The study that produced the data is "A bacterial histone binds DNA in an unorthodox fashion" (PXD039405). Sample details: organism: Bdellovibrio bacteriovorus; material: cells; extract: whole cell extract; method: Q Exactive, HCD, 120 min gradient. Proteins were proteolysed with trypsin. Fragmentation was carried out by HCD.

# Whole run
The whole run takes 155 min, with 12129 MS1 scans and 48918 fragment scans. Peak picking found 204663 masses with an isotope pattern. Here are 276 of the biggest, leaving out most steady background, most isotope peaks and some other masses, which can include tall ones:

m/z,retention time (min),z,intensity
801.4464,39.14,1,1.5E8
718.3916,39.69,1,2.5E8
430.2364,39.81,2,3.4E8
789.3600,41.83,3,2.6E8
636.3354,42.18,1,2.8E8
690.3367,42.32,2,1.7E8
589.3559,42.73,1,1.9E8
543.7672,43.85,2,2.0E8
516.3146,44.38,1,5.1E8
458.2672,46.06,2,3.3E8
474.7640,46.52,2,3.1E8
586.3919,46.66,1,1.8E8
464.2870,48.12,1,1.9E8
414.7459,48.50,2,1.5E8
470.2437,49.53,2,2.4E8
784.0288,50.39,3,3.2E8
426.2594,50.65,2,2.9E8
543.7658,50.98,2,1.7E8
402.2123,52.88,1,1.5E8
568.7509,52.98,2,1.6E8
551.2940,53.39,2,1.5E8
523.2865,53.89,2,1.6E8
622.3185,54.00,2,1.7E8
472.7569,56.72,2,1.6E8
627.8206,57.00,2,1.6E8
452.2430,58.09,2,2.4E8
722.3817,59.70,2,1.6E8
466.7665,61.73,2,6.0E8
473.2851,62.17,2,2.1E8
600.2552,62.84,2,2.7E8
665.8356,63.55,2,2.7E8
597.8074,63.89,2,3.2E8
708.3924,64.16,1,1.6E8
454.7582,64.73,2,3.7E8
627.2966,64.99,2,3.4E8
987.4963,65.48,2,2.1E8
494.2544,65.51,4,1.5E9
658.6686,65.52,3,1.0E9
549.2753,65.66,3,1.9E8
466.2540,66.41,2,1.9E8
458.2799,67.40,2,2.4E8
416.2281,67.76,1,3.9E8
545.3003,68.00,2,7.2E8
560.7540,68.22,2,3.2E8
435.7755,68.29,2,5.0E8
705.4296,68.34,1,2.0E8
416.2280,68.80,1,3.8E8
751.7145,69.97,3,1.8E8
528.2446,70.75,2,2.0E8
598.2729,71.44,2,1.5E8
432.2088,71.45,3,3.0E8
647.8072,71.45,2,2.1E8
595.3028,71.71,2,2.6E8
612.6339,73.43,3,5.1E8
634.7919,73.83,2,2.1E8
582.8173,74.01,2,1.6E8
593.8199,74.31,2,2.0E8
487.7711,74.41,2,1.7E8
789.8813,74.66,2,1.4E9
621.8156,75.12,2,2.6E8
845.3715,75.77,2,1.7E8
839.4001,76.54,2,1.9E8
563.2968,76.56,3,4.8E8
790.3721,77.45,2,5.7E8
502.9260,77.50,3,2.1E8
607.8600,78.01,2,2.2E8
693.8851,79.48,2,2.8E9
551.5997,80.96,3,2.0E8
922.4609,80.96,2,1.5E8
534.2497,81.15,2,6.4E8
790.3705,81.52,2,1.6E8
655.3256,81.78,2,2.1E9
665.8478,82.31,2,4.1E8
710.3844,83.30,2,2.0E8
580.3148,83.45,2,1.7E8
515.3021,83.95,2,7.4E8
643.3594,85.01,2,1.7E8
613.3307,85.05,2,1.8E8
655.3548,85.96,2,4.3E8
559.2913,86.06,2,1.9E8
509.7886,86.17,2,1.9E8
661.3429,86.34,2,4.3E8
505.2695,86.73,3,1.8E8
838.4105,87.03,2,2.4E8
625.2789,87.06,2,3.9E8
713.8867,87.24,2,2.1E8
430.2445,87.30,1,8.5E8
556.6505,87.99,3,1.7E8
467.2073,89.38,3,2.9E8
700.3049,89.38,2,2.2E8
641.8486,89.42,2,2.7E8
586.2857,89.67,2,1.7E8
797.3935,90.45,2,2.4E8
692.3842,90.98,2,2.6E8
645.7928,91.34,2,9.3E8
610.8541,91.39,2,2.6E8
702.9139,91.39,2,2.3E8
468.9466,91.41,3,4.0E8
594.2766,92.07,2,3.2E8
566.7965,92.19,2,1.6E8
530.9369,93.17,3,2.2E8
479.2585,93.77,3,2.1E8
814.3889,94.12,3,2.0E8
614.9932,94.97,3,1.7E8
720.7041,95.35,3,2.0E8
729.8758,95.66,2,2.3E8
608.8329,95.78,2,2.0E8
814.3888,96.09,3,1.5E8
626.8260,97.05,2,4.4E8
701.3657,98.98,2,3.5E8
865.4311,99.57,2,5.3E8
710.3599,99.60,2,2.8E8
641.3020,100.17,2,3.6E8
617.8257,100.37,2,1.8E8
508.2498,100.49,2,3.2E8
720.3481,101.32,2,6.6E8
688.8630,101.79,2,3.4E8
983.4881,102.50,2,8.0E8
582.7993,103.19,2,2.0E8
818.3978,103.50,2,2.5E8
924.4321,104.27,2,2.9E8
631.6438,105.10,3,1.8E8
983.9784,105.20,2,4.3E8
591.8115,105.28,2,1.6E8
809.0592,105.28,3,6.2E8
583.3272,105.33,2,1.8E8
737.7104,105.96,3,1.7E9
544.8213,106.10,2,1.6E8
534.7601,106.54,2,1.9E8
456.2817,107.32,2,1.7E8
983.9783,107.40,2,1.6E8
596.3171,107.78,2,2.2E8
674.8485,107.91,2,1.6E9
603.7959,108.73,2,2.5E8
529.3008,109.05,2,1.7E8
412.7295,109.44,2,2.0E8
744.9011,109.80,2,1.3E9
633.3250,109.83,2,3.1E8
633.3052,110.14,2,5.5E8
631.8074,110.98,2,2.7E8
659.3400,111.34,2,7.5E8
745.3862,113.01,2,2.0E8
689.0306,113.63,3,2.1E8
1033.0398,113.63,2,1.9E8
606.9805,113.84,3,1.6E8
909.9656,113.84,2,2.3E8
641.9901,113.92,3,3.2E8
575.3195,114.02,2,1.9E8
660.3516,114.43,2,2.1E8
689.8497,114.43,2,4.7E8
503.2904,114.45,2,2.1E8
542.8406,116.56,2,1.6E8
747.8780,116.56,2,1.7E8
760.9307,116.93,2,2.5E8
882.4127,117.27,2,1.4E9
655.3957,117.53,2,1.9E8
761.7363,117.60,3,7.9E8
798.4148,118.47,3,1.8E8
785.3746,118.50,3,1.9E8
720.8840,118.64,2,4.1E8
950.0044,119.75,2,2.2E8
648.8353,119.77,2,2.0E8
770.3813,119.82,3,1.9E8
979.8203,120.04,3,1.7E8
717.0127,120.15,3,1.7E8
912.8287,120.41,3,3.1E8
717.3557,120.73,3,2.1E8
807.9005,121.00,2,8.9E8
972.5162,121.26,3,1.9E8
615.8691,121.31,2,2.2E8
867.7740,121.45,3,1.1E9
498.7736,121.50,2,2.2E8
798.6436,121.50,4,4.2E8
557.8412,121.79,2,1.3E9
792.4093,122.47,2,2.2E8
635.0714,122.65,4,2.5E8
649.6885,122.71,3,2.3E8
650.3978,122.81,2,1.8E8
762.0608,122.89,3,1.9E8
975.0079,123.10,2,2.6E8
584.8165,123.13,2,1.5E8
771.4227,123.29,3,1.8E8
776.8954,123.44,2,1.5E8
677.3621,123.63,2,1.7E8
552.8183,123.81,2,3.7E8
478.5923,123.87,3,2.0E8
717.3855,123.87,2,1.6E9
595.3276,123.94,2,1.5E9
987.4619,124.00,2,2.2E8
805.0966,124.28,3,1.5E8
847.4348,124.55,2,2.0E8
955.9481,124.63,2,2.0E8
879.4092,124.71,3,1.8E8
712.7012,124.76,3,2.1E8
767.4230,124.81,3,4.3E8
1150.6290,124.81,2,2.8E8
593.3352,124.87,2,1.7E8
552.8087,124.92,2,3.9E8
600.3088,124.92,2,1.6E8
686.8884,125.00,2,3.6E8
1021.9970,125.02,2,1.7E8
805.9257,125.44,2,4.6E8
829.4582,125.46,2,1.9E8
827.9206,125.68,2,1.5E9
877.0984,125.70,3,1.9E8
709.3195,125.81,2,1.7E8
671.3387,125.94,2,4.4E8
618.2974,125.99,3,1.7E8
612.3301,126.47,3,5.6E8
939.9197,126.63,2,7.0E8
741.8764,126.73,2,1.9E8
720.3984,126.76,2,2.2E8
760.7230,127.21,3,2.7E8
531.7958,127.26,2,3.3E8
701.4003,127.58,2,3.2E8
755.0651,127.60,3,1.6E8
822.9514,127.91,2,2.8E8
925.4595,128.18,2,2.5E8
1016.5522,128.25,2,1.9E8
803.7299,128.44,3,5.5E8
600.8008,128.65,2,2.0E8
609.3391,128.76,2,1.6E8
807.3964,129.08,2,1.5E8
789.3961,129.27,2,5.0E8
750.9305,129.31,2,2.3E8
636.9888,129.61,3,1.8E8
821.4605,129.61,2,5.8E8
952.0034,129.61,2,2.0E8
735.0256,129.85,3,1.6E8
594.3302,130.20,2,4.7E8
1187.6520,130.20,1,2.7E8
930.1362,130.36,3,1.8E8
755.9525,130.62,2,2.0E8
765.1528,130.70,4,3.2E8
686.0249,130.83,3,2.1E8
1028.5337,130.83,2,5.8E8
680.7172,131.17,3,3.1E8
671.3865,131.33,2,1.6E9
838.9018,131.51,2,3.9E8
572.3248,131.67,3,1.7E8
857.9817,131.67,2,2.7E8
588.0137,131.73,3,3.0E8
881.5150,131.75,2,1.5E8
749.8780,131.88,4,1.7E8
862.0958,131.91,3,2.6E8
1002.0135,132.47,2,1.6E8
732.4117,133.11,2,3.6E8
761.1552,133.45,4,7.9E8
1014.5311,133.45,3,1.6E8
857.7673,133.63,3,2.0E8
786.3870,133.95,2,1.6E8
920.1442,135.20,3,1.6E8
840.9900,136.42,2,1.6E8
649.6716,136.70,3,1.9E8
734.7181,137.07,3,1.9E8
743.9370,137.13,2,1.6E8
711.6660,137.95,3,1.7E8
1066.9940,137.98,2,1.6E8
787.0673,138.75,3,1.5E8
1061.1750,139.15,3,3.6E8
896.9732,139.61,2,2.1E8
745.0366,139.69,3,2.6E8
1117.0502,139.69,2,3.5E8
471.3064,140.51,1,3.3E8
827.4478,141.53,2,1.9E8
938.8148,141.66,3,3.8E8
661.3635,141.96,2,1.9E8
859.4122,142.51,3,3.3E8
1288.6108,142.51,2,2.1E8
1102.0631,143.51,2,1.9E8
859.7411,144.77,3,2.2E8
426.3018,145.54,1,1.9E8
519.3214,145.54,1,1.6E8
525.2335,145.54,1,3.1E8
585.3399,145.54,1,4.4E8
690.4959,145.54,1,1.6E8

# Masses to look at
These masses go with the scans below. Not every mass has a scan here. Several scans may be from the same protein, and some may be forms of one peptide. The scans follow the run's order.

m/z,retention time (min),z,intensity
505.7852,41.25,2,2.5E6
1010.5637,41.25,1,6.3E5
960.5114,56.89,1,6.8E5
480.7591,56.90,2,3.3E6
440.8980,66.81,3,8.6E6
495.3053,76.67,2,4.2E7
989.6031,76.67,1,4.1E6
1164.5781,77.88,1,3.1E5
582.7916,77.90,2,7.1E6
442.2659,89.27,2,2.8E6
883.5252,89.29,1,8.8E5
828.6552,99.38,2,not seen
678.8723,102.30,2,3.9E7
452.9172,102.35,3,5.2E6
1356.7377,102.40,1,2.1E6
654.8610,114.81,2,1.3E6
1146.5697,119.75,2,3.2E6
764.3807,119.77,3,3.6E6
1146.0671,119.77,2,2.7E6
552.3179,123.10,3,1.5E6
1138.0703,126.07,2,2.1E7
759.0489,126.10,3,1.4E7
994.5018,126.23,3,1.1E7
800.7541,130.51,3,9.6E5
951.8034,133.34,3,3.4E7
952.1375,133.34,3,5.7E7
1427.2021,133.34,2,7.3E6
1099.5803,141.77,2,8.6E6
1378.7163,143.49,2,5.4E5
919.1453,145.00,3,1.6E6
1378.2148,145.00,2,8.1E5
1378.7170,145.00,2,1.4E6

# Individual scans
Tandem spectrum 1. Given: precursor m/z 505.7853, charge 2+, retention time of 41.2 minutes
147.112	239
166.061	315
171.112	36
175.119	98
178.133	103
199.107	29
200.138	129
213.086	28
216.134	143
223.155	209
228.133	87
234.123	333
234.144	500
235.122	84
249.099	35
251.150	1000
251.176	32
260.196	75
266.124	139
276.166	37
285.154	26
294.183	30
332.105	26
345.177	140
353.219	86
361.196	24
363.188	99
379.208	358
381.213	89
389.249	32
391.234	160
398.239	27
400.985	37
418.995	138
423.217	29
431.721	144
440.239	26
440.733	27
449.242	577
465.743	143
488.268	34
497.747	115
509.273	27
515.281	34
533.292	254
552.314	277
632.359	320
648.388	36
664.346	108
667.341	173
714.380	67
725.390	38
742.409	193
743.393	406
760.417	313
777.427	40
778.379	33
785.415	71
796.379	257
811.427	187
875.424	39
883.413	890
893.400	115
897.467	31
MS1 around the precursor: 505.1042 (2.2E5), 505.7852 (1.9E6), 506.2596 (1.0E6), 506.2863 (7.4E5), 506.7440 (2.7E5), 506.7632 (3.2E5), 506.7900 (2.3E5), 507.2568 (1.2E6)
Ions assigned: [(147.112, "y1 +K"), (234.144, "y2 +S"), (363.188, "y3 +E"), (533.292, "y5 +GL"), (632.359, "y6 +V"), (760.417, "y7 +Q"), (449.242, "y8++ +H"), (251.150, "b2 +LH"), (379.208, "b3 +Q"), (648.388, "b6 +VGL"), (777.427, "b7 +E"), (216.134, "y2-H2O"), (345.177, "y3-H2O"), (515.281, "y5-H2O"), (742.409, "y7-H2O"), (743.393, "y7-NH3"), (440.239, "y8-H2O++"), (440.733, "y8-NH3++"), (361.196, "b3-H2O"), (223.155, "a2"), (171.112, "int. GL"), (200.138, "int. QV-CO"), (228.133, "int. QV"), (266.124, "int. HQ"), (285.154, "int. QVG"), (398.239, "int. QVGL")]
Rank 1: LHQVGLESK
Match probability: 99%
Protein: ABC-type organic solvent transport system ATP-binding protein (Bd3121, Q6MIN2)
Likely co-fragmented peptide: KSEDYLTR (2+), giving y1 175.119, y2 276.166, y3 389.249, y4 552.314, y5 667.341, y6 796.379, y7 883.413

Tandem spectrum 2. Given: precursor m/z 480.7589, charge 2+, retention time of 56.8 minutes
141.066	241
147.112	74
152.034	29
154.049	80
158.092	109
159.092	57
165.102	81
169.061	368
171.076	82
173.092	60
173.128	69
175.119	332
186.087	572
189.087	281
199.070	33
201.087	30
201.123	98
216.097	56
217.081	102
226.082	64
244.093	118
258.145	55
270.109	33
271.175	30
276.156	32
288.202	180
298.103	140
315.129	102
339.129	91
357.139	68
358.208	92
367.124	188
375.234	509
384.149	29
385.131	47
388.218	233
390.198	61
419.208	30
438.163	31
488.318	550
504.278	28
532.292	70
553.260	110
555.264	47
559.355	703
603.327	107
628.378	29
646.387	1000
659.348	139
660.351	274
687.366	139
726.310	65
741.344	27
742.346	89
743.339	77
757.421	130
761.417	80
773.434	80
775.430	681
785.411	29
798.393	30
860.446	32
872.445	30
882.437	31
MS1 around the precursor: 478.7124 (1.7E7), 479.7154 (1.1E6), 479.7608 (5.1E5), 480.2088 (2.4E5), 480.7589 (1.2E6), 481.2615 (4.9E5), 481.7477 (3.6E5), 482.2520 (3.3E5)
Ions assigned: [(175.119, "y1 +R"), (288.202, "y2 +L"), (375.234, "y3 +S"), (488.318, "y4 +I"), (559.355, "y5 +A"), (646.387, "y6 +S"), (775.430, "y7 +E"), (388.218, "y7++"), (186.087, "b2 +AN"), (315.129, "b3 +E"), (271.175, "y2-NH3"), (358.208, "y3-NH3"), (628.378, "y6-H2O"), (757.421, "y7-H2O"), (872.445, "y8-NH3"), (169.061, "b2-NH3"), (298.103, "b3-NH3"), (384.149, "b4-H2O"), (385.131, "b4-NH3"), (158.092, "a2"), (173.128, "int. IS-CO"), (189.087, "int. ES-CO"), (199.070, "int. ES-H2O"), (201.123, "int. IS"), (216.097, "int. NE-CO"), (217.081, "int. ES"), (226.082, "int. NE-H2O"), (244.093, "int. NE")]
Rank 1: ANESAISLR
Match probability: 99%
Protein: ABC-type organic solvent transport system ATP-binding protein (Bd3121, Q6MIN2)

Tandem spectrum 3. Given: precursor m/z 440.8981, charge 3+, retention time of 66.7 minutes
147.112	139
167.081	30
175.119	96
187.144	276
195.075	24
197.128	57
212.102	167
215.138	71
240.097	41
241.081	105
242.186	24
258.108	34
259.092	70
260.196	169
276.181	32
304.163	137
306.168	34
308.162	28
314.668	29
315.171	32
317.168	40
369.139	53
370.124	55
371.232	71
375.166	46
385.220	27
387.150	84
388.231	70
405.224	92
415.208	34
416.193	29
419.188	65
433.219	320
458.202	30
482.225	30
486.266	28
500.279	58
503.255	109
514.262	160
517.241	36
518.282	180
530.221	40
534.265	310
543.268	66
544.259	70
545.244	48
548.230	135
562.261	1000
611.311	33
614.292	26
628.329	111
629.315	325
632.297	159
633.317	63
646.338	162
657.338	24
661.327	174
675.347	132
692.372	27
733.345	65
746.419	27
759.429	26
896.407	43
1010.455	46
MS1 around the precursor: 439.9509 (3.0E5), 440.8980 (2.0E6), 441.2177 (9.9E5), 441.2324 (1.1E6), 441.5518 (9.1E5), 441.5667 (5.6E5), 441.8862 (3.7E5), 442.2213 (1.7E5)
Ions assigned: [(147.112, "y1 +K"), (260.196, "y2 +I"), (518.282, "y4 +EE"), (646.338, "y5 +Q"), (759.429, "y6 +I"), (433.219, "b3 +RFE"), (562.261, "b4 +E"), (675.347, "b5 +I"), (242.186, "y2-H2O"), (371.232, "y3-H2O"), (628.329, "y5-H2O"), (629.315, "y5-NH3"), (314.668, "y5-H2O++"), (415.208, "b3-H2O"), (416.193, "b3-NH3"), (657.338, "b5-H2O"), (276.181, "a2"), (405.224, "a3"), (534.265, "a4"), (240.097, "int. QE-H2O"), (241.081, "int. EE-H2O"), (258.108, "int. QE"), (259.092, "int. EE"), (369.139, "int. QEE-H2O"), (387.150, "int. QEE")]
Rank 1: RFEEIQEEIK
Match probability: 99%
Protein: Chaperone protein DnaK (dnaK, Q6MNF8)

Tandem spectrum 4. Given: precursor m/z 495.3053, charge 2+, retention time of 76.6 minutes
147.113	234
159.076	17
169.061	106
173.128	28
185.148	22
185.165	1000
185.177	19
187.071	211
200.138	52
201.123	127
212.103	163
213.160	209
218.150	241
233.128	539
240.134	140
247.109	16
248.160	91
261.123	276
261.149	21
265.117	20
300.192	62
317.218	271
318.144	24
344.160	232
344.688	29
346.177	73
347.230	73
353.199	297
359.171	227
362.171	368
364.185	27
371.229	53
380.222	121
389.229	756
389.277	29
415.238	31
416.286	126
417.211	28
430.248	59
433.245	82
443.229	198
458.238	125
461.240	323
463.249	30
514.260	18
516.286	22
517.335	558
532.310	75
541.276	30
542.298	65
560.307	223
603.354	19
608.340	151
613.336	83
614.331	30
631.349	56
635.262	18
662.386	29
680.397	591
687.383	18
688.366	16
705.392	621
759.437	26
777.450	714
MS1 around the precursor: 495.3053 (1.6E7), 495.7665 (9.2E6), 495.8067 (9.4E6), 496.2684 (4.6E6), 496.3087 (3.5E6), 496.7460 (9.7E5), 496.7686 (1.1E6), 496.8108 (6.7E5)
Ions assigned: [(147.113, "y1 +K"), (218.150, "y2 +A"), (317.218, "y3 +V"), (416.286, "y4 +V"), (517.335, "y5 +T"), (680.397, "y6 +Y"), (777.450, "y7 +P"), (389.229, "y7++"), (213.160, "b2 +LV"), (200.138, "y2-H2O"), (201.123, "y2-NH3"), (300.192, "y3-NH3"), (662.386, "y6-H2O"), (759.437, "y7-H2O"), (380.222, "y7-H2O++"), (430.248, "y8-NH3++"), (185.165, "a2"), (233.128, "int. PY-CO"), (247.109, "int. YT-H2O"), (261.123, "int. PY"), (265.117, "int. YT"), (344.160, "int. PYT-H2O"), (346.177, "int. YTV-H2O"), (362.171, "int. PYT"), (364.185, "int. YTV"), (371.229, "int. TVVA"), (461.240, "int. VPYT"), (560.307, "int. PYTVV"), (631.349, "int. PYTVVA")]
Rank 1: LVPYTVVAK
Match probability: 99%
Protein: Chaperone protein DnaK (dnaK, Q6MNF8)

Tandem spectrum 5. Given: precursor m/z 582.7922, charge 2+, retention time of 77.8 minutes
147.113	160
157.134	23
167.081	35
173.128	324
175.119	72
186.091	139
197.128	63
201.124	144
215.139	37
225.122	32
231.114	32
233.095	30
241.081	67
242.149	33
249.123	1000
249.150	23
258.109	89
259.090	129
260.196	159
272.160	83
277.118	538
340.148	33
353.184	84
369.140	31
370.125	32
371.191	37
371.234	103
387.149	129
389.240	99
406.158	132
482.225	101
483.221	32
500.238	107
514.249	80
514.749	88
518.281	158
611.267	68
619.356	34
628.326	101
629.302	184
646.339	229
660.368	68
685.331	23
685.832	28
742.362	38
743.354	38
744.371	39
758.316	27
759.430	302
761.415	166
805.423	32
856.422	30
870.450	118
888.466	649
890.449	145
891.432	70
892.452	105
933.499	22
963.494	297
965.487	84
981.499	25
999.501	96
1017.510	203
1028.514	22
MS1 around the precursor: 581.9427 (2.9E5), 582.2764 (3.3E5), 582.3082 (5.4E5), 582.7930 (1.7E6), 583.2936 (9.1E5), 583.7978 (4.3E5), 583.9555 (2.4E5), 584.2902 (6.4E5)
Relative to scan 3, this peptide measures about 156.10 Da lighter. Shared peaks include that scan's y1, y2, y4, y5 and y6. Shifted by that mass: that scan's b3 to 277.118 (b2 here), b4 to 406.158 (b3 here).
Ions assigned: [(147.113, "y1 +K"), (260.196, "y2 +I"), (389.240, "y3 +E"), (518.281, "y4 +E"), (646.339, "y5 +Q"), (759.430, "y6 +I"), (888.466, "y7 +E"), (1017.510, "y8 +E"), (277.118, "b2 +FE"), (406.158, "b3 +E"), (628.326, "y5-H2O"), (870.450, "y7-H2O"), (999.501, "y8-H2O"), (249.123, "a2"), (241.081, "int. EE-H2O"), (242.149, "int. IQ"), (258.109, "int. QE"), (259.090, "int. EE"), (353.184, "int. EIQ-H2O"), (369.140, "int. QEE-H2O"), (371.191, "int. EIQ"), (387.149, "int. QEE"), (500.238, "int. EEIQ")]
Rank 1: FEEIQEEIK
Match probability: 99%
Protein: Chaperone protein DnaK (dnaK, Q6MNF8)

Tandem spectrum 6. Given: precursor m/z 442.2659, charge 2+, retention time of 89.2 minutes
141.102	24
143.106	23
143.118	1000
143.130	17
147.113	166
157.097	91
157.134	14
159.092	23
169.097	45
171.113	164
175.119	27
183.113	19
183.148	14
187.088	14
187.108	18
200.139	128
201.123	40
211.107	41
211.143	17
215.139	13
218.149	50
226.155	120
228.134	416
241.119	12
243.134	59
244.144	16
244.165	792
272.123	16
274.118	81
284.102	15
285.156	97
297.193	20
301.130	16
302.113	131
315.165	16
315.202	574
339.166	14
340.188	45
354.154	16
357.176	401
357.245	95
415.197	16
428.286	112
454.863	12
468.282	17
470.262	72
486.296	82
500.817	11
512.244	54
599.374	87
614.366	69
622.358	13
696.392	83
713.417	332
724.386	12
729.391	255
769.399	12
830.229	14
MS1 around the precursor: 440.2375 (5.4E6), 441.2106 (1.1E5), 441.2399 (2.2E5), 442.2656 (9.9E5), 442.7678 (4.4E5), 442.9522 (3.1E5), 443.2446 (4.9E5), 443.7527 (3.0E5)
Ions assigned: [(147.113, "y1 +K"), (244.165, "y2 +P"), (357.245, "y3 +I"), (486.296, "y4 +E"), (599.374, "y5 +L"), (713.417, "y6 +N"), (171.113, "b2 +GI"), (285.156, "b3 +N"), (226.155, "y2-H2O"), (468.282, "y4-H2O"), (696.392, "y6-NH3"), (622.358, "b6-H2O"), (143.118, "a2"), (183.148, "int. IP-CO"), (200.139, "int. IN-CO"), (211.143, "int. IP"), (215.139, "int. LE-CO"), (228.134, "int. IN"), (243.134, "int. LE"), (339.166, "int. NLE-H2O"), (340.188, "int. EIP"), (357.176, "int. NLE"), (470.262, "int. INLE")]
Rank 1: GINLEIPK
Match probability: 99%
Protein: ABC-type organic solvent transport system ATP-binding protein (Bd3121, Q6MIN2)

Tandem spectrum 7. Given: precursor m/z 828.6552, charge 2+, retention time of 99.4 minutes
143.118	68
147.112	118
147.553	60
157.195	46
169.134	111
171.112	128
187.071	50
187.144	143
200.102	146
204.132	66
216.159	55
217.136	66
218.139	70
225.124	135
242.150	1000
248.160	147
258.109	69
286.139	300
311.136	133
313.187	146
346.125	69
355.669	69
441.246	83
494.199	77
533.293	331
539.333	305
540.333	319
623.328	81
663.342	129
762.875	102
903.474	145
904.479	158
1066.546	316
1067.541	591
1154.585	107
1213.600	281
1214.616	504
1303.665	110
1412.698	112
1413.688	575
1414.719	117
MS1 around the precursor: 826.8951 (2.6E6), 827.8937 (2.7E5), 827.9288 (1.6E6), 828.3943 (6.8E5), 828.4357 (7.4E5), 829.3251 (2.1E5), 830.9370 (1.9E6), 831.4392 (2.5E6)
Ions assigned: none
Rank 1: unassigned

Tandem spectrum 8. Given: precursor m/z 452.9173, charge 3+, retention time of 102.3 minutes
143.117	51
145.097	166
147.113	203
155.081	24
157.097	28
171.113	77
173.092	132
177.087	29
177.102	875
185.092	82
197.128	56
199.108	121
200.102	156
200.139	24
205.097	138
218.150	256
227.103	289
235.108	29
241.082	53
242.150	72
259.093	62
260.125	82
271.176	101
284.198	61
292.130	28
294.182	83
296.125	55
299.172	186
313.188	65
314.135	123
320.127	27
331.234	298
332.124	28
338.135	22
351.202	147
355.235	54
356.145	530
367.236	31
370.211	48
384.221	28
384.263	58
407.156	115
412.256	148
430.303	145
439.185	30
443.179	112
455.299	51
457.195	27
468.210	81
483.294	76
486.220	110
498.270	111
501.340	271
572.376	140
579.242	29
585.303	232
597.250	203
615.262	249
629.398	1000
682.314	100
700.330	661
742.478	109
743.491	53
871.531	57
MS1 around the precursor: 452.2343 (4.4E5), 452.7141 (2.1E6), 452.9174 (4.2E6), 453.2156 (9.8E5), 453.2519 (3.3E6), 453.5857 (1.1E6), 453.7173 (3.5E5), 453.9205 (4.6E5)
Ions assigned: [(147.113, "y1 +K"), (218.150, "y2 +A"), (331.234, "y3 +L"), (430.303, "y4 +V"), (501.340, "y5 +A"), (572.376, "y6 +A"), (629.398, "y7 +G"), (742.478, "y8 +I"), (871.531, "y9 +E"), (173.092, "b2 +TA"), (260.125, "b3 +S"), (486.220, "b5 +PE"), (615.262, "b6 +E"), (200.139, "y2-H2O"), (155.081, "b2-H2O"), (468.210, "b5-H2O"), (597.250, "b6-H2O"), (145.097, "a2"), (200.102, "int. GAA"), (242.150, "int. IGA"), (284.198, "int. AVL"), (296.125, "int. SPE-H2O"), (299.172, "int. GAAV"), (313.188, "int. IGAA"), (314.135, "int. SPE"), (338.135, "int. PEE-H2O"), (355.235, "int. AAVL"), (356.145, "int. PEE"), (443.179, "int. SPEE")]
Rank 1: TASPEEIGAAVLAK
Match probability: 99%
Protein: Chaperone protein DnaK (dnaK, Q6MNF8)
Likely co-fragmented peptide: GFDSFGFK (2+), giving b2 205.097, y2 294.182, b3 320.127, y3 351.202, b4 407.156, y4 498.270, y5 585.303, y6 700.330

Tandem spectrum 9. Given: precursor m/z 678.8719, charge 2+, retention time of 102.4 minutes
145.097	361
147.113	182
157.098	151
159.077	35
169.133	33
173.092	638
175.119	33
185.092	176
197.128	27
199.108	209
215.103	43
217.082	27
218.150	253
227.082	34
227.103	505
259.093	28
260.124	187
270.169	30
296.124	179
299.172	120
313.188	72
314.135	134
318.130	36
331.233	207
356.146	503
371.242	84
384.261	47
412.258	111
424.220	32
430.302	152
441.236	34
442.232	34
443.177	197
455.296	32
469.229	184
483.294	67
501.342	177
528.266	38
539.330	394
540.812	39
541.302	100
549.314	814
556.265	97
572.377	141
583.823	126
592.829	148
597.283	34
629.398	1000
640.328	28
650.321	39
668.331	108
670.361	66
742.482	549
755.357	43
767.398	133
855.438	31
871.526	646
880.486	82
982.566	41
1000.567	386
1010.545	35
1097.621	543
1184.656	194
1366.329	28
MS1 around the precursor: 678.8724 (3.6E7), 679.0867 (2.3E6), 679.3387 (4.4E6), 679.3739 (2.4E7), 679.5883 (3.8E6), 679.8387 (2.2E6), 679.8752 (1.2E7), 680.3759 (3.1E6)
Same neutral mass as scan 8, at another charge and at about the same time. Recurring here: that scan's y2, y3, y4, y5, y6, y7, y8 and y9.
Ions assigned: [(147.113, "y1 +K"), (218.150, "y2 +A"), (331.233, "y3 +L"), (430.302, "y4 +V"), (501.342, "y5 +A"), (572.377, "y6 +A"), (629.398, "y7 +G"), (742.482, "y8 +I"), (871.526, "y9 +E"), (1000.567, "y10 +E"), (1097.621, "y11 +P"), (549.314, "y11++"), (1184.656, "y12 +S"), (592.829, "y12++"), (173.092, "b2 +TA"), (260.124, "b3 +S"), (583.823, "y12-H2O++"), (145.097, "a2"), (670.361, "p-NH3++"), (157.098, "int. SP-CO"), (159.077, "int. AS"), (185.092, "int. SP"), (199.108, "int. PE-CO"), (227.103, "int. PE"), (259.093, "int. EE"), (296.124, "int. SPE-H2O"), (299.172, "int. GAAV"), (313.188, "int. IGAA"), (314.135, "int. SPE"), (356.146, "int. PEE"), (443.177, "int. SPEE"), (469.229, "int. PEEI")]
Rank 1: TASPEEIGAAVLAK
Match probability: 99%
Protein: Chaperone protein DnaK (dnaK, Q6MNF8)

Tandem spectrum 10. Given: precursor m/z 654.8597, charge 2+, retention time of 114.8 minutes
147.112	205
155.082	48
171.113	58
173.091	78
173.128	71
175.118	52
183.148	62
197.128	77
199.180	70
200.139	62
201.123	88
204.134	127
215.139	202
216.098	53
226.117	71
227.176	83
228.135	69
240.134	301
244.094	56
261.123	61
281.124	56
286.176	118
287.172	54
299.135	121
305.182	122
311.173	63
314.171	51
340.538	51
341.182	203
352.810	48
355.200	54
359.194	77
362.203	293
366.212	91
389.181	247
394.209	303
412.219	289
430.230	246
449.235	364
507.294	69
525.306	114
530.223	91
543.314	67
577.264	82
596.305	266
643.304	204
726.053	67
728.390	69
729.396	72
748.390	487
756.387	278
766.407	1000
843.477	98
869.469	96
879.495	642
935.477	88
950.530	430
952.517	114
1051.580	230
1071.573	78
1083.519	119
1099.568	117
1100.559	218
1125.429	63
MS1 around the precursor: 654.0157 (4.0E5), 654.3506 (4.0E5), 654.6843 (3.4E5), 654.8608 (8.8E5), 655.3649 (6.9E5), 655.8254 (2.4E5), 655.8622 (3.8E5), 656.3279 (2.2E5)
Ions assigned: [(147.112, "y1 +K"), (204.134, "y2 +G"), (305.182, "y3 +T"), (362.203, "y4 +G"), (449.235, "y5 +S"), (596.305, "y6 +F"), (766.407, "y8 +IG"), (879.495, "y9 +I"), (950.530, "y10 +A"), (1051.580, "y11 +T"), (359.194, "b4"), (430.230, "b5 +A"), (543.314, "b6 +I"), (287.172, "y3-H2O"), (240.134, "b3-H2O"), (341.182, "b4-H2O"), (412.219, "b5-H2O"), (525.306, "b6-H2O"), (155.082, "int. TA-H2O"), (171.113, "int. IG"), (173.091, "int. TA"), (173.128, "int. SL-CO"), (197.128, "int. LT-H2O"), (199.180, "int. II-CO"), (201.123, "int. SL"), (215.139, "int. LT"), (216.098, "int. GTG"), (227.176, "int. II"), (286.176, "int. LTA")]
Rank 1: GSLTAIIGFSGTGK
Match probability: 99%
Protein: ABC-type organic solvent transport system ATP-binding protein (Bd3121, Q6MIN2)

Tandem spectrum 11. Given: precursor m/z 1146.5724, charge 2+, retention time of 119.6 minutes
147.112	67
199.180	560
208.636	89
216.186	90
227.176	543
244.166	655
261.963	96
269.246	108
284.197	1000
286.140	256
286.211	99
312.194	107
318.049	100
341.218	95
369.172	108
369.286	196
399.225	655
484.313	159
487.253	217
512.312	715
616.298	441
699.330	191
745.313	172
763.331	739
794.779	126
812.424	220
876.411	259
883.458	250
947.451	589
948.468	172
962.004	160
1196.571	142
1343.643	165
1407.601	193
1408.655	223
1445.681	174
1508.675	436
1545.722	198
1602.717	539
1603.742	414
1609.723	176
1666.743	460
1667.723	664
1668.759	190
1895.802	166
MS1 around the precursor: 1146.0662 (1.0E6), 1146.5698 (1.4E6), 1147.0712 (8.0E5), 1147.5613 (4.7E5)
Ions assigned: [(147.112, "y1 +K"), (244.166, "y2 +P"), (487.253, "y5 +GGE"), (616.298, "y6 +E"), (763.331, "y7 +M(ox)"), (876.411, "y8 +I"), (947.451, "y9 +A"), (1508.675, "y14"), (1609.723, "y15 +T"), (1666.743, "y16 +G"), (227.176, "b2 +II"), (284.197, "b3 +G"), (512.312, "b5 +ID"), (699.330, "y7-CH4SO"), (745.313, "y7-H2O"), (883.458, "y9-CH4SO"), (1545.722, "y15-CH4SO"), (199.180, "a2"), (484.313, "a5"), (286.140, "int. GID"), (399.225, "int. IGID")]
Rank 1: IIGIDLGTTNSC(cam)VAIM(ox)EGGEPK as its M+1 isotope
Match probability: 99%
Protein: Chaperone protein DnaK (dnaK, Q6MNF8)

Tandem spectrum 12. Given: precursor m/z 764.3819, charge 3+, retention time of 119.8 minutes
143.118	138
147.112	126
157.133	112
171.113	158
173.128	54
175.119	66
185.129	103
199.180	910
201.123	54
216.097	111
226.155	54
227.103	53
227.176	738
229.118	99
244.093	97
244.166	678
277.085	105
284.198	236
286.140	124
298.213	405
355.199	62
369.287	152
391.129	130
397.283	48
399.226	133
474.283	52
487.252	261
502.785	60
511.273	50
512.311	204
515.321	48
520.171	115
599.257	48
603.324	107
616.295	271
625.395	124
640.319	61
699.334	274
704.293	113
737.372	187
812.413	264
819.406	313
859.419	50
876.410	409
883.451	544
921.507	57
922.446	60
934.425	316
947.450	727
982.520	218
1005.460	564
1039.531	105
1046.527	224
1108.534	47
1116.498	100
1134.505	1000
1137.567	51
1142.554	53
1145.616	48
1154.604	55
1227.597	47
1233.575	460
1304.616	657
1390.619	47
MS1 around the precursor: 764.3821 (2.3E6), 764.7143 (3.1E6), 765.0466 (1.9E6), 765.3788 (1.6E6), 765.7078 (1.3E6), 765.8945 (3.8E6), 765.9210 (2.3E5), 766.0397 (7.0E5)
Ions assigned: [(147.112, "y1 +K"), (244.166, "y2 +P"), (487.252, "y5 +GGE"), (616.295, "y6 +E"), (876.410, "y8 +IM(ox)"), (947.450, "y9 +A"), (1046.527, "y10 +V"), (227.176, "b2 +II"), (284.198, "b3 +G"), (397.283, "b4 +I"), (512.311, "b5 +D"), (625.395, "b6 +L"), (226.155, "y2-H2O"), (355.199, "y3-H2O"), (699.334, "y7-CH4SO"), (812.413, "y8-CH4SO"), (883.451, "y9-CH4SO"), (982.520, "y10-CH4SO"), (1142.554, "y11-CH4SO"), (1390.619, "y13-NH3"), (1227.597, "b12-H2O"), (199.180, "a2"), (369.287, "a4"), (244.093, "int. EGG"), (286.140, "int. GID"), (391.129, "int. M(ox)EGG"), (399.226, "int. IGID")]
Rank 1: IIGIDLGTTNSC(cam)VAIM(ox)EGGEPK
Match probability: 99%
Protein: Chaperone protein DnaK (dnaK, Q6MNF8)

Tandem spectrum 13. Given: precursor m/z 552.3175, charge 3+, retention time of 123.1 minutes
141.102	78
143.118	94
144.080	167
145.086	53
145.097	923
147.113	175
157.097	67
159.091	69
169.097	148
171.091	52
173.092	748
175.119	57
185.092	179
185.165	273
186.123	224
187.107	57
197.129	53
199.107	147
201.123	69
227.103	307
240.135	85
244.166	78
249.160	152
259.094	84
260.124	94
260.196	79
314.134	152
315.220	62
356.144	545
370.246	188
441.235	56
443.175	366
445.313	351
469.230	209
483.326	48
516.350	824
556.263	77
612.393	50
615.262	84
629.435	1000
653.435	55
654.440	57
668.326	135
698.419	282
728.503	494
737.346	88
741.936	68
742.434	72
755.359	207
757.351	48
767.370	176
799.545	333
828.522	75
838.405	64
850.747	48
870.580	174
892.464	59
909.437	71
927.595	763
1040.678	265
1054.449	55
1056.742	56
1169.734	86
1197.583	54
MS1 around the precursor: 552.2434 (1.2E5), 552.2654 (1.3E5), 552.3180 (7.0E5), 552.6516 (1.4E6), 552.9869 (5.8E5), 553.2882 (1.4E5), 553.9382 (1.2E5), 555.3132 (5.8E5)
Against scan 8, the neutral mass is about 298.20 Da heavier. The peaks in common include that scan's b2, b3, b6 and y1. Moved by the same mass: scan 8's y2 to 516.350 (y4 here), y3 to 629.435 (y5 here), y4 to 728.503 (y6 here), y5 to 799.545 (y7 here), y6 to 870.580 (y8 here).
Ions assigned: [(147.113, "y1 +K"), (260.196, "y2 +L"), (445.313, "y3 +K(cam)"), (516.350, "y4 +A"), (629.435, "y5 +L"), (315.220, "y5++"), (728.503, "y6 +V"), (799.545, "y7 +A"), (870.580, "y8 +A"), (927.595, "y9 +G"), (1040.678, "y10 +I"), (1169.734, "y11 +E"), (698.419, "y13++ +PE"), (741.936, "y14++ +S"), (173.092, "b2 +TA"), (260.124, "b3 +S"), (615.262, "b6 +PEE"), (838.405, "b9-H2O"), (909.437, "b10-H2O"), (145.097, "a2"), (157.097, "int. SP-CO"), (185.092, "int. SP"), (199.107, "int. PE-CO"), (227.103, "int. PE"), (259.094, "int. EE"), (314.134, "int. SPE"), (356.144, "int. PEE"), (370.246, "int. LAK(cam)"), (443.175, "int. SPEE"), (469.230, "int. PEEI"), (483.326, "int. LAK(cam)L"), (742.434, "y14++ isotope")]
Rank 1: TASPEEIGAAVLAK(cam)LK
Match probability: 85%
Protein: Chaperone protein DnaK (dnaK, Q6MNF8)

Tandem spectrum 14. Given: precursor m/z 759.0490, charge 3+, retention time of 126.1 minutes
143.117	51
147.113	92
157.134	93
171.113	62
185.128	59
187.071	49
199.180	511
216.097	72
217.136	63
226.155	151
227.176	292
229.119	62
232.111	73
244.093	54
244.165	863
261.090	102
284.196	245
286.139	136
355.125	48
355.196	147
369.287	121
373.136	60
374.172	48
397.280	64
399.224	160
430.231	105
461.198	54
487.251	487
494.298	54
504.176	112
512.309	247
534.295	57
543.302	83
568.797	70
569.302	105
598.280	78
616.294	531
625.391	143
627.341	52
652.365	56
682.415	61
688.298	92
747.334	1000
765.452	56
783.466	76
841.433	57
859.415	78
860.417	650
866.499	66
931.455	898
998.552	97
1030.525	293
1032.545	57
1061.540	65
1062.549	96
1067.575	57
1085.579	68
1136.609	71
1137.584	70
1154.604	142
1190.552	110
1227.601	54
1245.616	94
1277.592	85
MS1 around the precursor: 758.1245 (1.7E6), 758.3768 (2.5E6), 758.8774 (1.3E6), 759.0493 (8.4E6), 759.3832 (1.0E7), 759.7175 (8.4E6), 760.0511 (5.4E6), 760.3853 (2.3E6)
Relative to scan 12, this peptide measures about 16.00 Da lighter. Recurring here: scan 12's b3, b4, b5, b6, y1, y2, y5 and y6. Moved by the same mass: that scan's y8 to 860.417, y9 to 931.455, y10 to 1030.525.
Ions assigned: [(147.113, "y1 +K"), (244.165, "y2 +P"), (430.231, "y4 +GE"), (487.251, "y5 +G"), (616.294, "y6 +E"), (747.334, "y7 +M"), (374.172, "y7++"), (860.417, "y8 +I"), (931.455, "y9 +A"), (1030.525, "y10 +V"), (1190.552, "y11 +C(cam)"), (1277.592, "y12 +S"), (227.176, "b2 +II"), (284.196, "b3 +G"), (397.280, "b4 +I"), (512.309, "b5 +D"), (625.391, "b6 +L"), (682.415, "b7 +G"), (783.466, "b8 +T"), (998.552, "b10 +TN"), (1085.579, "b11 +S"), (1245.616, "b12 +C(cam)"), (226.155, "y2-H2O"), (355.196, "y3-H2O"), (598.280, "y6-H2O"), (494.298, "b5-H2O"), (765.452, "b8-H2O"), (866.499, "b9-H2O"), (1067.575, "b11-H2O"), (1227.601, "b12-H2O"), (199.180, "a2"), (369.287, "a4"), (143.117, "int. IG-CO"), (157.134, "int. AI-CO"), (171.113, "int. IG"), (185.128, "int. AI"), (187.071, "int. EG"), (216.097, "int. TN"), (229.119, "int. ID"), (244.093, "int. EGG"), (261.090, "int. ME"), (286.139, "int. GID"), (373.136, "int. EGGE"), (399.224, "int. IGID")]
Rank 1: IIGIDLGTTNSC(cam)VAIMEGGEPK
Match probability: 99%
Protein: Chaperone protein DnaK (dnaK, Q6MNF8)

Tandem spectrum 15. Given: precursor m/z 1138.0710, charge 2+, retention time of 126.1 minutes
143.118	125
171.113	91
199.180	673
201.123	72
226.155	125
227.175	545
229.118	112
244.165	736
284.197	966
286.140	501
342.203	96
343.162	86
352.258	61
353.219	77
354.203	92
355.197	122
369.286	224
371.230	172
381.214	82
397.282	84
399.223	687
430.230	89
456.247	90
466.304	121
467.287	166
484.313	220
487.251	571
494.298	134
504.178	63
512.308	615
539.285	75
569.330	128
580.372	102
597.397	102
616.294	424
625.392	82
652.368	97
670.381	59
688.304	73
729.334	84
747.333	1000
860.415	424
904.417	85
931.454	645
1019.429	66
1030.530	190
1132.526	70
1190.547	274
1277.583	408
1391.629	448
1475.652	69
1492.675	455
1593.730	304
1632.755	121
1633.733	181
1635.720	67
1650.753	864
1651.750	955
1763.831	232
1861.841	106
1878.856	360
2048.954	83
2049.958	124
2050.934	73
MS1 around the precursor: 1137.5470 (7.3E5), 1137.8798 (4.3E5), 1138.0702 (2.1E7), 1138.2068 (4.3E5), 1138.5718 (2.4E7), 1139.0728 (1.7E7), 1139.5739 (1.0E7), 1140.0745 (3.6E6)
Same neutral mass as scan 14, at another charge and at about the same time. The peaks in common include scan 14's y5, y6, y7, y8, y9, y10, y11 and y12.
Ions assigned: [(244.165, "y2 +PK"), (430.230, "y4 +GE"), (487.251, "y5 +G"), (616.294, "y6 +E"), (747.333, "y7 +M"), (860.415, "y8 +I"), (931.454, "y9 +A"), (1030.530, "y10 +V"), (1190.547, "y11 +C(cam)"), (1277.583, "y12 +S"), (1391.629, "y13 +N"), (1492.675, "y14 +T"), (1593.730, "y15 +T"), (1650.753, "y16 +G"), (1763.831, "y17 +L"), (1878.856, "y18 +D"), (2048.954, "y20 +GI"), (227.175, "b2 +II"), (284.197, "b3 +G"), (397.282, "b4 +I"), (512.308, "b5 +D"), (625.392, "b6 +L"), (226.155, "y2-H2O"), (355.197, "y3-H2O"), (1475.652, "y14-NH3"), (1633.733, "y16-NH3"), (1861.841, "y18-NH3"), (494.298, "b5-H2O"), (199.180, "a2"), (369.286, "a4"), (484.313, "a5"), (597.397, "a6"), (143.118, "int. IG-CO"), (171.113, "int. IG"), (201.123, "int. ID-CO"), (229.118, "int. ID"), (286.140, "int. GID"), (342.203, "int. IDL"), (399.223, "int. IGID"), (1651.750, "y16 isotope"), (2049.958, "y20 isotope")]
Rank 1: IIGIDLGTTNSC(cam)VAIMEGGEPK
Match probability: 99%
Protein: Chaperone protein DnaK (dnaK, Q6MNF8)

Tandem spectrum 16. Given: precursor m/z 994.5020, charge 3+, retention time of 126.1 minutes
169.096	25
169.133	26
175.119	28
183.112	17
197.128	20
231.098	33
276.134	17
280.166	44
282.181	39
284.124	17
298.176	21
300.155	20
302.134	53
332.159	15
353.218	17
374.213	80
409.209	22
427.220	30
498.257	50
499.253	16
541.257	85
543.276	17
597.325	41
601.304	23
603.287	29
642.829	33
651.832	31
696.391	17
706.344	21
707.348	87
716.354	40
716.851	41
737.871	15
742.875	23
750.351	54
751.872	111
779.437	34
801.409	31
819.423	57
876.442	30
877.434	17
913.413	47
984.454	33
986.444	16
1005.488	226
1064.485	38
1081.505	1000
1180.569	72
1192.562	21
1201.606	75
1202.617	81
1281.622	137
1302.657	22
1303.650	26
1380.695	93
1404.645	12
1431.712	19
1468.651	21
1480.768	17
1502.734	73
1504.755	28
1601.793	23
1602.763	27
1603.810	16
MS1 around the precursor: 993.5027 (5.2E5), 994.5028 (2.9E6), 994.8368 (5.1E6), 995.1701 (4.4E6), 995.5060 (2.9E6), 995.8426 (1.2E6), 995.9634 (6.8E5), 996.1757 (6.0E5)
Ions assigned: [(175.119, "y1 +R"), (374.213, "y3 +AQ"), (603.287, "y5 +ND"), (750.351, "y6 +F"), (913.413, "y7 +Y"), (984.454, "y8 +A"), (1081.505, "y9 +P"), (541.257, "y9++"), (1180.569, "y10 +V"), (1281.622, "y11 +T"), (1380.695, "y12 +V"), (543.276, "b5"), (706.344, "b6 +Y"), (819.423, "b7 +L"), (876.442, "b8 +G"), (1005.488, "b9 +E"), (1201.606, "b11 +PV"), (601.304, "b11++"), (1302.657, "b12 +T"), (651.832, "b12++"), (1431.712, "b13 +E"), (716.354, "b13++"), (1502.734, "b14 +A"), (751.872, "b14++"), (1601.793, "b15 +V"), (801.409, "b15++"), (1064.485, "y9-NH3"), (282.181, "b3-NH3"), (642.829, "b12-H2O++"), (707.348, "b13-H2O++"), (742.875, "b14-H2O++"), (169.096, "int. PA"), (169.133, "int. PV-CO"), (197.128, "int. PV"), (231.098, "int. TE"), (280.166, "int. PVT-H2O"), (284.124, "int. GEP"), (298.176, "int. PVT"), (300.155, "int. VAE"), (302.134, "int. TEA"), (332.159, "int. PAY"), (427.220, "int. EPVT"), (498.257, "int. PVTEA"), (597.325, "int. PVTEAV"), (716.851, "b13++ isotope"), (1202.617, "b11 isotope"), (1303.650, "b12 isotope")]
Rank 1: KVAEDYLGEPVTEAVVTVPAYFNDAQR
Match probability: 99%
Protein: Chaperone protein DnaK (dnaK, Q6MNF8)

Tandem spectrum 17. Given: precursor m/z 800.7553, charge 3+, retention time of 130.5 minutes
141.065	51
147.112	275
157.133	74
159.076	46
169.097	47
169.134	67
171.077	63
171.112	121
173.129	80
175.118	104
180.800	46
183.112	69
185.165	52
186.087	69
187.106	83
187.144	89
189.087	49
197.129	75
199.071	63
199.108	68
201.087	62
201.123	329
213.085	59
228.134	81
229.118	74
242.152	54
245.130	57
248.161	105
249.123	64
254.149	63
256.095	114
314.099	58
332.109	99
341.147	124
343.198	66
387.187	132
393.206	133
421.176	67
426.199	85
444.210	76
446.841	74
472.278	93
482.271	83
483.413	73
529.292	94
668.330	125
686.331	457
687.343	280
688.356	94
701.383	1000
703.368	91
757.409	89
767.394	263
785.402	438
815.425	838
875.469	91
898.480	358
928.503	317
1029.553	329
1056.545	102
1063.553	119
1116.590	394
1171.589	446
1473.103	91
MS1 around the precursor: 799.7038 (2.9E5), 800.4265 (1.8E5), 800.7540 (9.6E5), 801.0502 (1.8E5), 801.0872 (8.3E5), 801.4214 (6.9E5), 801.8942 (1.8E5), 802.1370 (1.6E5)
Ions assigned: [(147.112, "y1 +K"), (248.161, "y2 +T"), (701.383, "y6"), (815.425, "y7 +N"), (928.503, "y8 +L"), (1029.553, "y9 +T"), (1116.590, "y10 +S"), (199.108, "b2 +PT"), (444.210, "b5 +SGT"), (686.331, "b7 +IE"), (785.402, "b8 +V"), (898.480, "b9 +L"), (1056.545, "b11 +GT"), (1171.589, "b12 +D"), (472.278, "y4-NH3"), (426.199, "b5-H2O"), (668.330, "b7-H2O"), (767.394, "b8-H2O"), (171.112, "a2"), (757.409, "a8"), (141.065, "int. GT-H2O"), (159.076, "int. GT"), (171.077, "int. TS-H2O"), (173.129, "int. LS-CO"), (183.112, "int. LS-H2O"), (189.087, "int. TS"), (201.123, "int. LS"), (213.085, "int. PD"), (228.134, "int. LN"), (229.118, "int. EV"), (242.152, "int. QL"), (341.147, "int. PDQ"), (343.198, "int. QLT"), (387.187, "int. LGTD")]
Rank 1: PTSGTIEVLGTDLSTLNPDQLTK
Match probability: 99%
Protein: ABC-type organic solvent transport system ATP-binding protein (Bd3121, Q6MIN2)

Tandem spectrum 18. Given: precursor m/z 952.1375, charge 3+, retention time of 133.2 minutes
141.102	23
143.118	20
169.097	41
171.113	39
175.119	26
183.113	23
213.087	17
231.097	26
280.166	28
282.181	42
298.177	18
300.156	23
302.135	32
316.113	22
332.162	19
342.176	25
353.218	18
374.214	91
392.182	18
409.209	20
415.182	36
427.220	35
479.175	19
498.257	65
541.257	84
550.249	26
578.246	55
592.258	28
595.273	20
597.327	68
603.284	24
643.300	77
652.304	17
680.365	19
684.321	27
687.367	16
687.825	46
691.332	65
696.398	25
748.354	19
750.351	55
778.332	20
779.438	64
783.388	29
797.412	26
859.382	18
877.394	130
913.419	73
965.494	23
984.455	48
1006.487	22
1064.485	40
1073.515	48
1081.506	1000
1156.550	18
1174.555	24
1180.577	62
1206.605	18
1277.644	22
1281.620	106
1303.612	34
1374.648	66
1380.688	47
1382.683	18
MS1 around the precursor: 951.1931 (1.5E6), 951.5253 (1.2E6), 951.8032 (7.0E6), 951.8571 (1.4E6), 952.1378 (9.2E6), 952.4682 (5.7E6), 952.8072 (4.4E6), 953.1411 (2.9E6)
Ions assigned: [(175.119, "y1 +R"), (374.214, "y3 +AQ"), (603.284, "y5 +ND"), (750.351, "y6 +F"), (913.419, "y7 +Y"), (984.455, "y8 +A"), (1081.506, "y9 +P"), (541.257, "y9++"), (1180.577, "y10 +V"), (1281.620, "y11 +T"), (1380.688, "y12 +V"), (1277.644, "y23++"), (171.113, "b2 +VA"), (300.156, "b3 +E"), (415.182, "b4 +D"), (578.246, "b5 +Y"), (691.332, "b6 +L"), (748.354, "b7 +G"), (877.394, "b8 +E"), (1073.515, "b10 +PV"), (1174.555, "b11 +T"), (1303.612, "b12 +E"), (1374.648, "b13 +A"), (1064.485, "y9-NH3"), (859.382, "b8-H2O"), (1156.550, "b11-H2O"), (143.118, "a2"), (550.249, "a5"), (141.102, "int. PA-CO"), (169.097, "int. PA"), (213.087, "int. TE-H2O"), (231.097, "int. TE"), (280.166, "int. PVT-H2O"), (298.177, "int. PVT"), (302.135, "int. TEA"), (316.113, "int. AED"), (332.162, "int. PAY"), (392.182, "int. DYL"), (427.220, "int. EPVT"), (479.175, "int. AEDY"), (498.257, "int. PVTEA"), (597.327, "int. PVTEAV")]
Rank 1: VAEDYLGEPVTEAVVTVPAYFNDAQR as its M+1 isotope
Match probability: 99%
Protein: Chaperone protein DnaK (dnaK, Q6MNF8)

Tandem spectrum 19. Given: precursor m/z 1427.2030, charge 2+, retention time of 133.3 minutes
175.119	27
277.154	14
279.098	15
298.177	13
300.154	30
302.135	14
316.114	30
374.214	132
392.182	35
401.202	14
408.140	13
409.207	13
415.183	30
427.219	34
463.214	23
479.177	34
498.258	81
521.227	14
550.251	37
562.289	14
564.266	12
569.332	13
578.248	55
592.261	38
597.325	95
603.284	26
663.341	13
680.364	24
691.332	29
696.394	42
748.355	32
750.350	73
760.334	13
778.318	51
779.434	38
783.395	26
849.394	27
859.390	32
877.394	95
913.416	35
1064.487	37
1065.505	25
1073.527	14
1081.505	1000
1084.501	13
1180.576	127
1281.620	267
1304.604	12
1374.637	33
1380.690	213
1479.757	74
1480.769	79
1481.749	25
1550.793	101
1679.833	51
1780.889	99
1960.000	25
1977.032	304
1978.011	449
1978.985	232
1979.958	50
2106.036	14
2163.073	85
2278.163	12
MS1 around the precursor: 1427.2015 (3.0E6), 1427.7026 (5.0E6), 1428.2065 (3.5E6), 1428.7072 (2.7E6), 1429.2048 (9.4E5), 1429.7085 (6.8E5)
Against scan 16, the neutral mass is about 128.09 Da lighter. Recurring here: that scan's y3, y5, y6, y7, y9, y10, y11 and y12. Moved by the same mass: scan 16's b5 to 415.183 (b4 here), b6 to 578.248 (b5 here), b7 to 691.332 (b6 here), b8 to 748.355 (b7 here), b9 to 877.394 (b8 here).
Ions assigned: [(175.119, "y1 +R"), (374.214, "y3 +AQ"), (603.284, "y5 +ND"), (750.350, "y6 +F"), (913.416, "y7 +Y"), (1081.505, "y9 +PA"), (1180.576, "y10 +V"), (1281.620, "y11 +T"), (1380.690, "y12 +V"), (1479.757, "y13 +V"), (1550.793, "y14 +A"), (1679.833, "y15 +E"), (1780.889, "y16 +T"), (2106.036, "y19 +EPV"), (2163.073, "y20 +G"), (300.154, "b3 +VAE"), (415.183, "b4 +D"), (578.248, "b5 +Y"), (691.332, "b6 +L"), (748.355, "b7 +G"), (877.394, "b8 +E"), (1073.527, "b10 +PV"), (1374.637, "b13 +TEA"), (1064.487, "y9-NH3"), (1960.000, "y18-NH3"), (859.390, "b8-H2O"), (550.251, "a5"), (849.394, "a8"), (277.154, "int. YL"), (279.098, "int. DY"), (298.177, "int. PVT"), (302.135, "int. TEA"), (316.114, "int. AED"), (392.182, "int. DYL"), (401.202, "int. VTEA"), (408.140, "int. EDY"), (427.219, "int. EPVT"), (479.177, "int. AEDY"), (498.258, "int. PVTEA"), (521.227, "int. EDYL"), (597.325, "int. PVTEAV"), (1480.769, "y13 isotope")]
Rank 1: VAEDYLGEPVTEAVVTVPAYFNDAQR
Match probability: 99%
Protein: Chaperone protein DnaK (dnaK, Q6MNF8)

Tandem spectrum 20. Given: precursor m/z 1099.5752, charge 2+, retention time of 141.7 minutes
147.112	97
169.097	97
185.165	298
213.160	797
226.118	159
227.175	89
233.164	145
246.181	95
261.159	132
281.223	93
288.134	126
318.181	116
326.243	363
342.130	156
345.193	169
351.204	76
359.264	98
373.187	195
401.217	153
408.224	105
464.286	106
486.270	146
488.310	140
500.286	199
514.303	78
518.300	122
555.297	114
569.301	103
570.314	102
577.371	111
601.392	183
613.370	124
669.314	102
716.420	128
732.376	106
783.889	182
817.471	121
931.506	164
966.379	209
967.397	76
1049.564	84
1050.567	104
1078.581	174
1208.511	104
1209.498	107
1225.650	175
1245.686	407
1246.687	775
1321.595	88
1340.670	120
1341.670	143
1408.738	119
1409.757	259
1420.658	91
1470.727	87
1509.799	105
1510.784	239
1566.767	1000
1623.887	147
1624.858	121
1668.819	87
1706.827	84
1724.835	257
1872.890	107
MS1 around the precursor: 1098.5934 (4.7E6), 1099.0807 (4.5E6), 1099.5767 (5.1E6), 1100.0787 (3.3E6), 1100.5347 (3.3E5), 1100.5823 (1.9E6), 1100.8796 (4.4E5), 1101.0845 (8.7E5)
Ions assigned: [(147.112, "y1 +K"), (246.181, "y2 +V"), (359.264, "y3 +L"), (488.310, "y4 +E"), (601.392, "y5 +I"), (716.420, "y6 +D"), (817.471, "y7 +T"), (931.506, "y8 +N"), (1078.581, "y9 +F"), (1225.650, "y10 +F"), (1340.670, "y11 +D"), (1566.767, "y13 +PE"), (783.889, "y13++"), (1724.835, "y15 +GT"), (213.160, "b2 +VL"), (326.243, "b3 +L"), (1706.827, "y15-H2O"), (613.370, "b6-H2O"), (185.165, "a2"), (227.175, "int. LL"), (233.164, "int. LF-CO"), (261.159, "int. LF"), (318.181, "int. LFG"), (342.130, "int. PED"), (1341.670, "y11 isotope")]
Rank 1: VLLFGTPEDFFNTDIELVK as its M+1 isotope
Match probability: 99%
Protein: ABC-type organic solvent transport system ATP-binding protein (Bd3121, Q6MIN2)

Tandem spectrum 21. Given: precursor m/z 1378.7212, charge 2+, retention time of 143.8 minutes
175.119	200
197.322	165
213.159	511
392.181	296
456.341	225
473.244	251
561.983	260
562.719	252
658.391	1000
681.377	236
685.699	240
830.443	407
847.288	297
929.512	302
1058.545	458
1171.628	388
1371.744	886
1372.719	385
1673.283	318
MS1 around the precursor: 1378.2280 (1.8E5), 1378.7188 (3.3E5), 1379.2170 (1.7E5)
Ions assigned: [(175.119, "y1 +R"), (658.391, "y6"), (1058.545, "y10"), (1171.628, "y11 +L"), (1371.744, "y13 +SI"), (213.159, "b2 +IV"), (392.181, "int. IYD")]
Rank 1: IVIYDFGGGTFDVSILEVGDGVVEVR as its M+1 isotope
Match probability: 90%
Protein: Chaperone protein DnaK (dnaK, Q6MNF8)

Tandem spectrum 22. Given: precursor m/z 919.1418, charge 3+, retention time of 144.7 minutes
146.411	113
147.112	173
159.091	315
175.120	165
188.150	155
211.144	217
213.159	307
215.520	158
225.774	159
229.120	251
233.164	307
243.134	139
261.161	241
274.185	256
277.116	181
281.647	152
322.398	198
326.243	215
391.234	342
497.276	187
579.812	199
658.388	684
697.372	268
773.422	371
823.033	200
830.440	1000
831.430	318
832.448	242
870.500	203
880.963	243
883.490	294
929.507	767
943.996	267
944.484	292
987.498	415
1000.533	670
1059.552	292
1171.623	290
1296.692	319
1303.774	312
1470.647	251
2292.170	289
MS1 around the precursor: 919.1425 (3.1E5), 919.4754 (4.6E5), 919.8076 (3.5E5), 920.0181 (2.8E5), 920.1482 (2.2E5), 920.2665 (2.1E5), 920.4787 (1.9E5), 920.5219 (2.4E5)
Ions assigned: [(175.120, "y1 +R"), (274.185, "y2 +V"), (658.388, "y6"), (773.422, "y7 +D"), (830.440, "y8 +G"), (929.507, "y9 +V"), (1171.623, "y11 +LE"), (213.159, "b2 +IV"), (326.243, "b3 +I")]
Rank 1: IVIYDFGGGTFDVSILEVGDGVVEVR
Match probability: 90%
Protein: Chaperone protein DnaK (dnaK, Q6MNF8)

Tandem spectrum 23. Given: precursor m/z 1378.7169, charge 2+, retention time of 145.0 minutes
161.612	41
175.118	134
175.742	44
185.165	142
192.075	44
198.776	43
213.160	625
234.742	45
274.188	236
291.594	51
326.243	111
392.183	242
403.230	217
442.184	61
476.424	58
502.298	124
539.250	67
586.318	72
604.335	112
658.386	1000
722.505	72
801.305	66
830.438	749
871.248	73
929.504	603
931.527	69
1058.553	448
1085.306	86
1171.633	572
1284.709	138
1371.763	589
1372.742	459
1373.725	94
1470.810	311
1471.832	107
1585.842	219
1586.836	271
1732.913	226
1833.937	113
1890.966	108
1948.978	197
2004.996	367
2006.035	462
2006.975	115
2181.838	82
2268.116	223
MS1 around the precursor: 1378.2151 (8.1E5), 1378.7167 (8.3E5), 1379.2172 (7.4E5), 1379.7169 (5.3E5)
Ions assigned: [(175.118, "y1 +R"), (274.188, "y2 +V"), (403.230, "y3 +E"), (502.298, "y4 +V"), (658.386, "y6 +GV"), (830.438, "y8 +GD"), (929.504, "y9 +V"), (1058.553, "y10 +E"), (1171.633, "y11 +L"), (1284.709, "y12 +I"), (1371.763, "y13 +S"), (1470.810, "y14 +V"), (1585.842, "y15 +D"), (1732.913, "y16 +F"), (1833.937, "y17 +T"), (1890.966, "y18 +G"), (2004.996, "y20 +GG"), (213.160, "b2 +IV"), (326.243, "b3 +I"), (604.335, "b5 +YD"), (586.318, "b5-H2O"), (185.165, "a2"), (392.183, "int. IYD"), (539.250, "int. IYDF"), (1586.836, "y15 isotope")]
Rank 1: IVIYDFGGGTFDVSILEVGDGVVEVR as its M+1 isotope
Match probability: 99%
Protein: Chaperone protein DnaK (dnaK, Q6MNF8)

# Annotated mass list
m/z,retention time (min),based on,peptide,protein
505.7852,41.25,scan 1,LHQVGLESK,ABC-type organic solvent transport system ATP-binding protein (Q6MIN2)
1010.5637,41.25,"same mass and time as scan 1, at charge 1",LHQVGLESK,ABC-type organic solvent transport system ATP-binding protein (Q6MIN2)
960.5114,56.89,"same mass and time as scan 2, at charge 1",ANESAISLR,ABC-type organic solvent transport system ATP-binding protein (Q6MIN2)
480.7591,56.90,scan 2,ANESAISLR,ABC-type organic solvent transport system ATP-binding protein (Q6MIN2)
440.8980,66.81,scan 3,RFEEIQEEIK,dnaK
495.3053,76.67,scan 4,LVPYTVVAK,dnaK
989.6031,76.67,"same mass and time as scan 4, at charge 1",LVPYTVVAK,dnaK
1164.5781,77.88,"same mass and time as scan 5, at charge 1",FEEIQEEIK,dnaK
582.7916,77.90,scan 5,FEEIQEEIK,dnaK
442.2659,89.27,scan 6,GINLEIPK,ABC-type organic solvent transport system ATP-binding protein (Q6MIN2)
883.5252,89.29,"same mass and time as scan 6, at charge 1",GINLEIPK,ABC-type organic solvent transport system ATP-binding protein (Q6MIN2)
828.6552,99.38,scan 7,unknown,-
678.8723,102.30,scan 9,TASPEEIGAAVLAK,dnaK
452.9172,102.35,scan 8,TASPEEIGAAVLAK,dnaK
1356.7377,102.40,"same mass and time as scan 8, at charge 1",TASPEEIGAAVLAK,dnaK
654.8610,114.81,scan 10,GSLTAIIGFSGTGK,ABC-type organic solvent transport system ATP-binding protein (Q6MIN2)
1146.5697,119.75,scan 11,IIGIDLGTTNSC(cam)VAIM(ox)EGGEPK as its M+1 isotope,dnaK
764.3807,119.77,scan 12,IIGIDLGTTNSC(cam)VAIM(ox)EGGEPK,dnaK
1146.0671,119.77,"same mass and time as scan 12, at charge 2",IIGIDLGTTNSC(cam)VAIM(ox)EGGEPK,dnaK
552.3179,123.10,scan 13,TASPEEIGAAVLAK(cam)LK,dnaK
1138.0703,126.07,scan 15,IIGIDLGTTNSC(cam)VAIMEGGEPK,dnaK
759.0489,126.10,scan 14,IIGIDLGTTNSC(cam)VAIMEGGEPK,dnaK
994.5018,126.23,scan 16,KVAEDYLGEPVTEAVVTVPAYFNDAQR,dnaK
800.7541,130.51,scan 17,PTSGTIEVLGTDLSTLNPDQLTK,ABC-type organic solvent transport system ATP-binding protein (Q6MIN2)
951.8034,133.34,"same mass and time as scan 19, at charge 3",VAEDYLGEPVTEAVVTVPAYFNDAQR,dnaK
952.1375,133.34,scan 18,VAEDYLGEPVTEAVVTVPAYFNDAQR as its M+1 isotope,dnaK
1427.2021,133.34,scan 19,VAEDYLGEPVTEAVVTVPAYFNDAQR,dnaK
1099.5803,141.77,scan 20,VLLFGTPEDFFNTDIELVK as its M+1 isotope,ABC-type organic solvent transport system ATP-binding protein (Q6MIN2)
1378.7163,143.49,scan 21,IVIYDFGGGTFDVSILEVGDGVVEVR as its M+1 isotope,dnaK
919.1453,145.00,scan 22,IVIYDFGGGTFDVSILEVGDGVVEVR,dnaK
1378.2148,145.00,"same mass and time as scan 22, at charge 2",IVIYDFGGGTFDVSILEVGDGVVEVR,dnaK
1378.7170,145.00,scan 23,IVIYDFGGGTFDVSILEVGDGVVEVR as its M+1 isotope,dnaK

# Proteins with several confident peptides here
- Scans 1, 2, 6, 10, 17 and 20: 6 peptides of ABC-type organic solvent transport system ATP-binding protein (Bd3121, Q6MIN2). These scans cover residues 2-10, 26-47, 60-82, 130-138 and 226-244 of its 254 residues.
- Scans 3, 4, 5, 8, 9, 11, 12, 13, 14, 15, 16, 18, 19, 21, 22 and 23: 9 peptides of Chaperone protein DnaK (dnaK, Q6MNF8). These scans cover residues 4-25, 76-94, 106-148 and 186-211 of its 637 residues.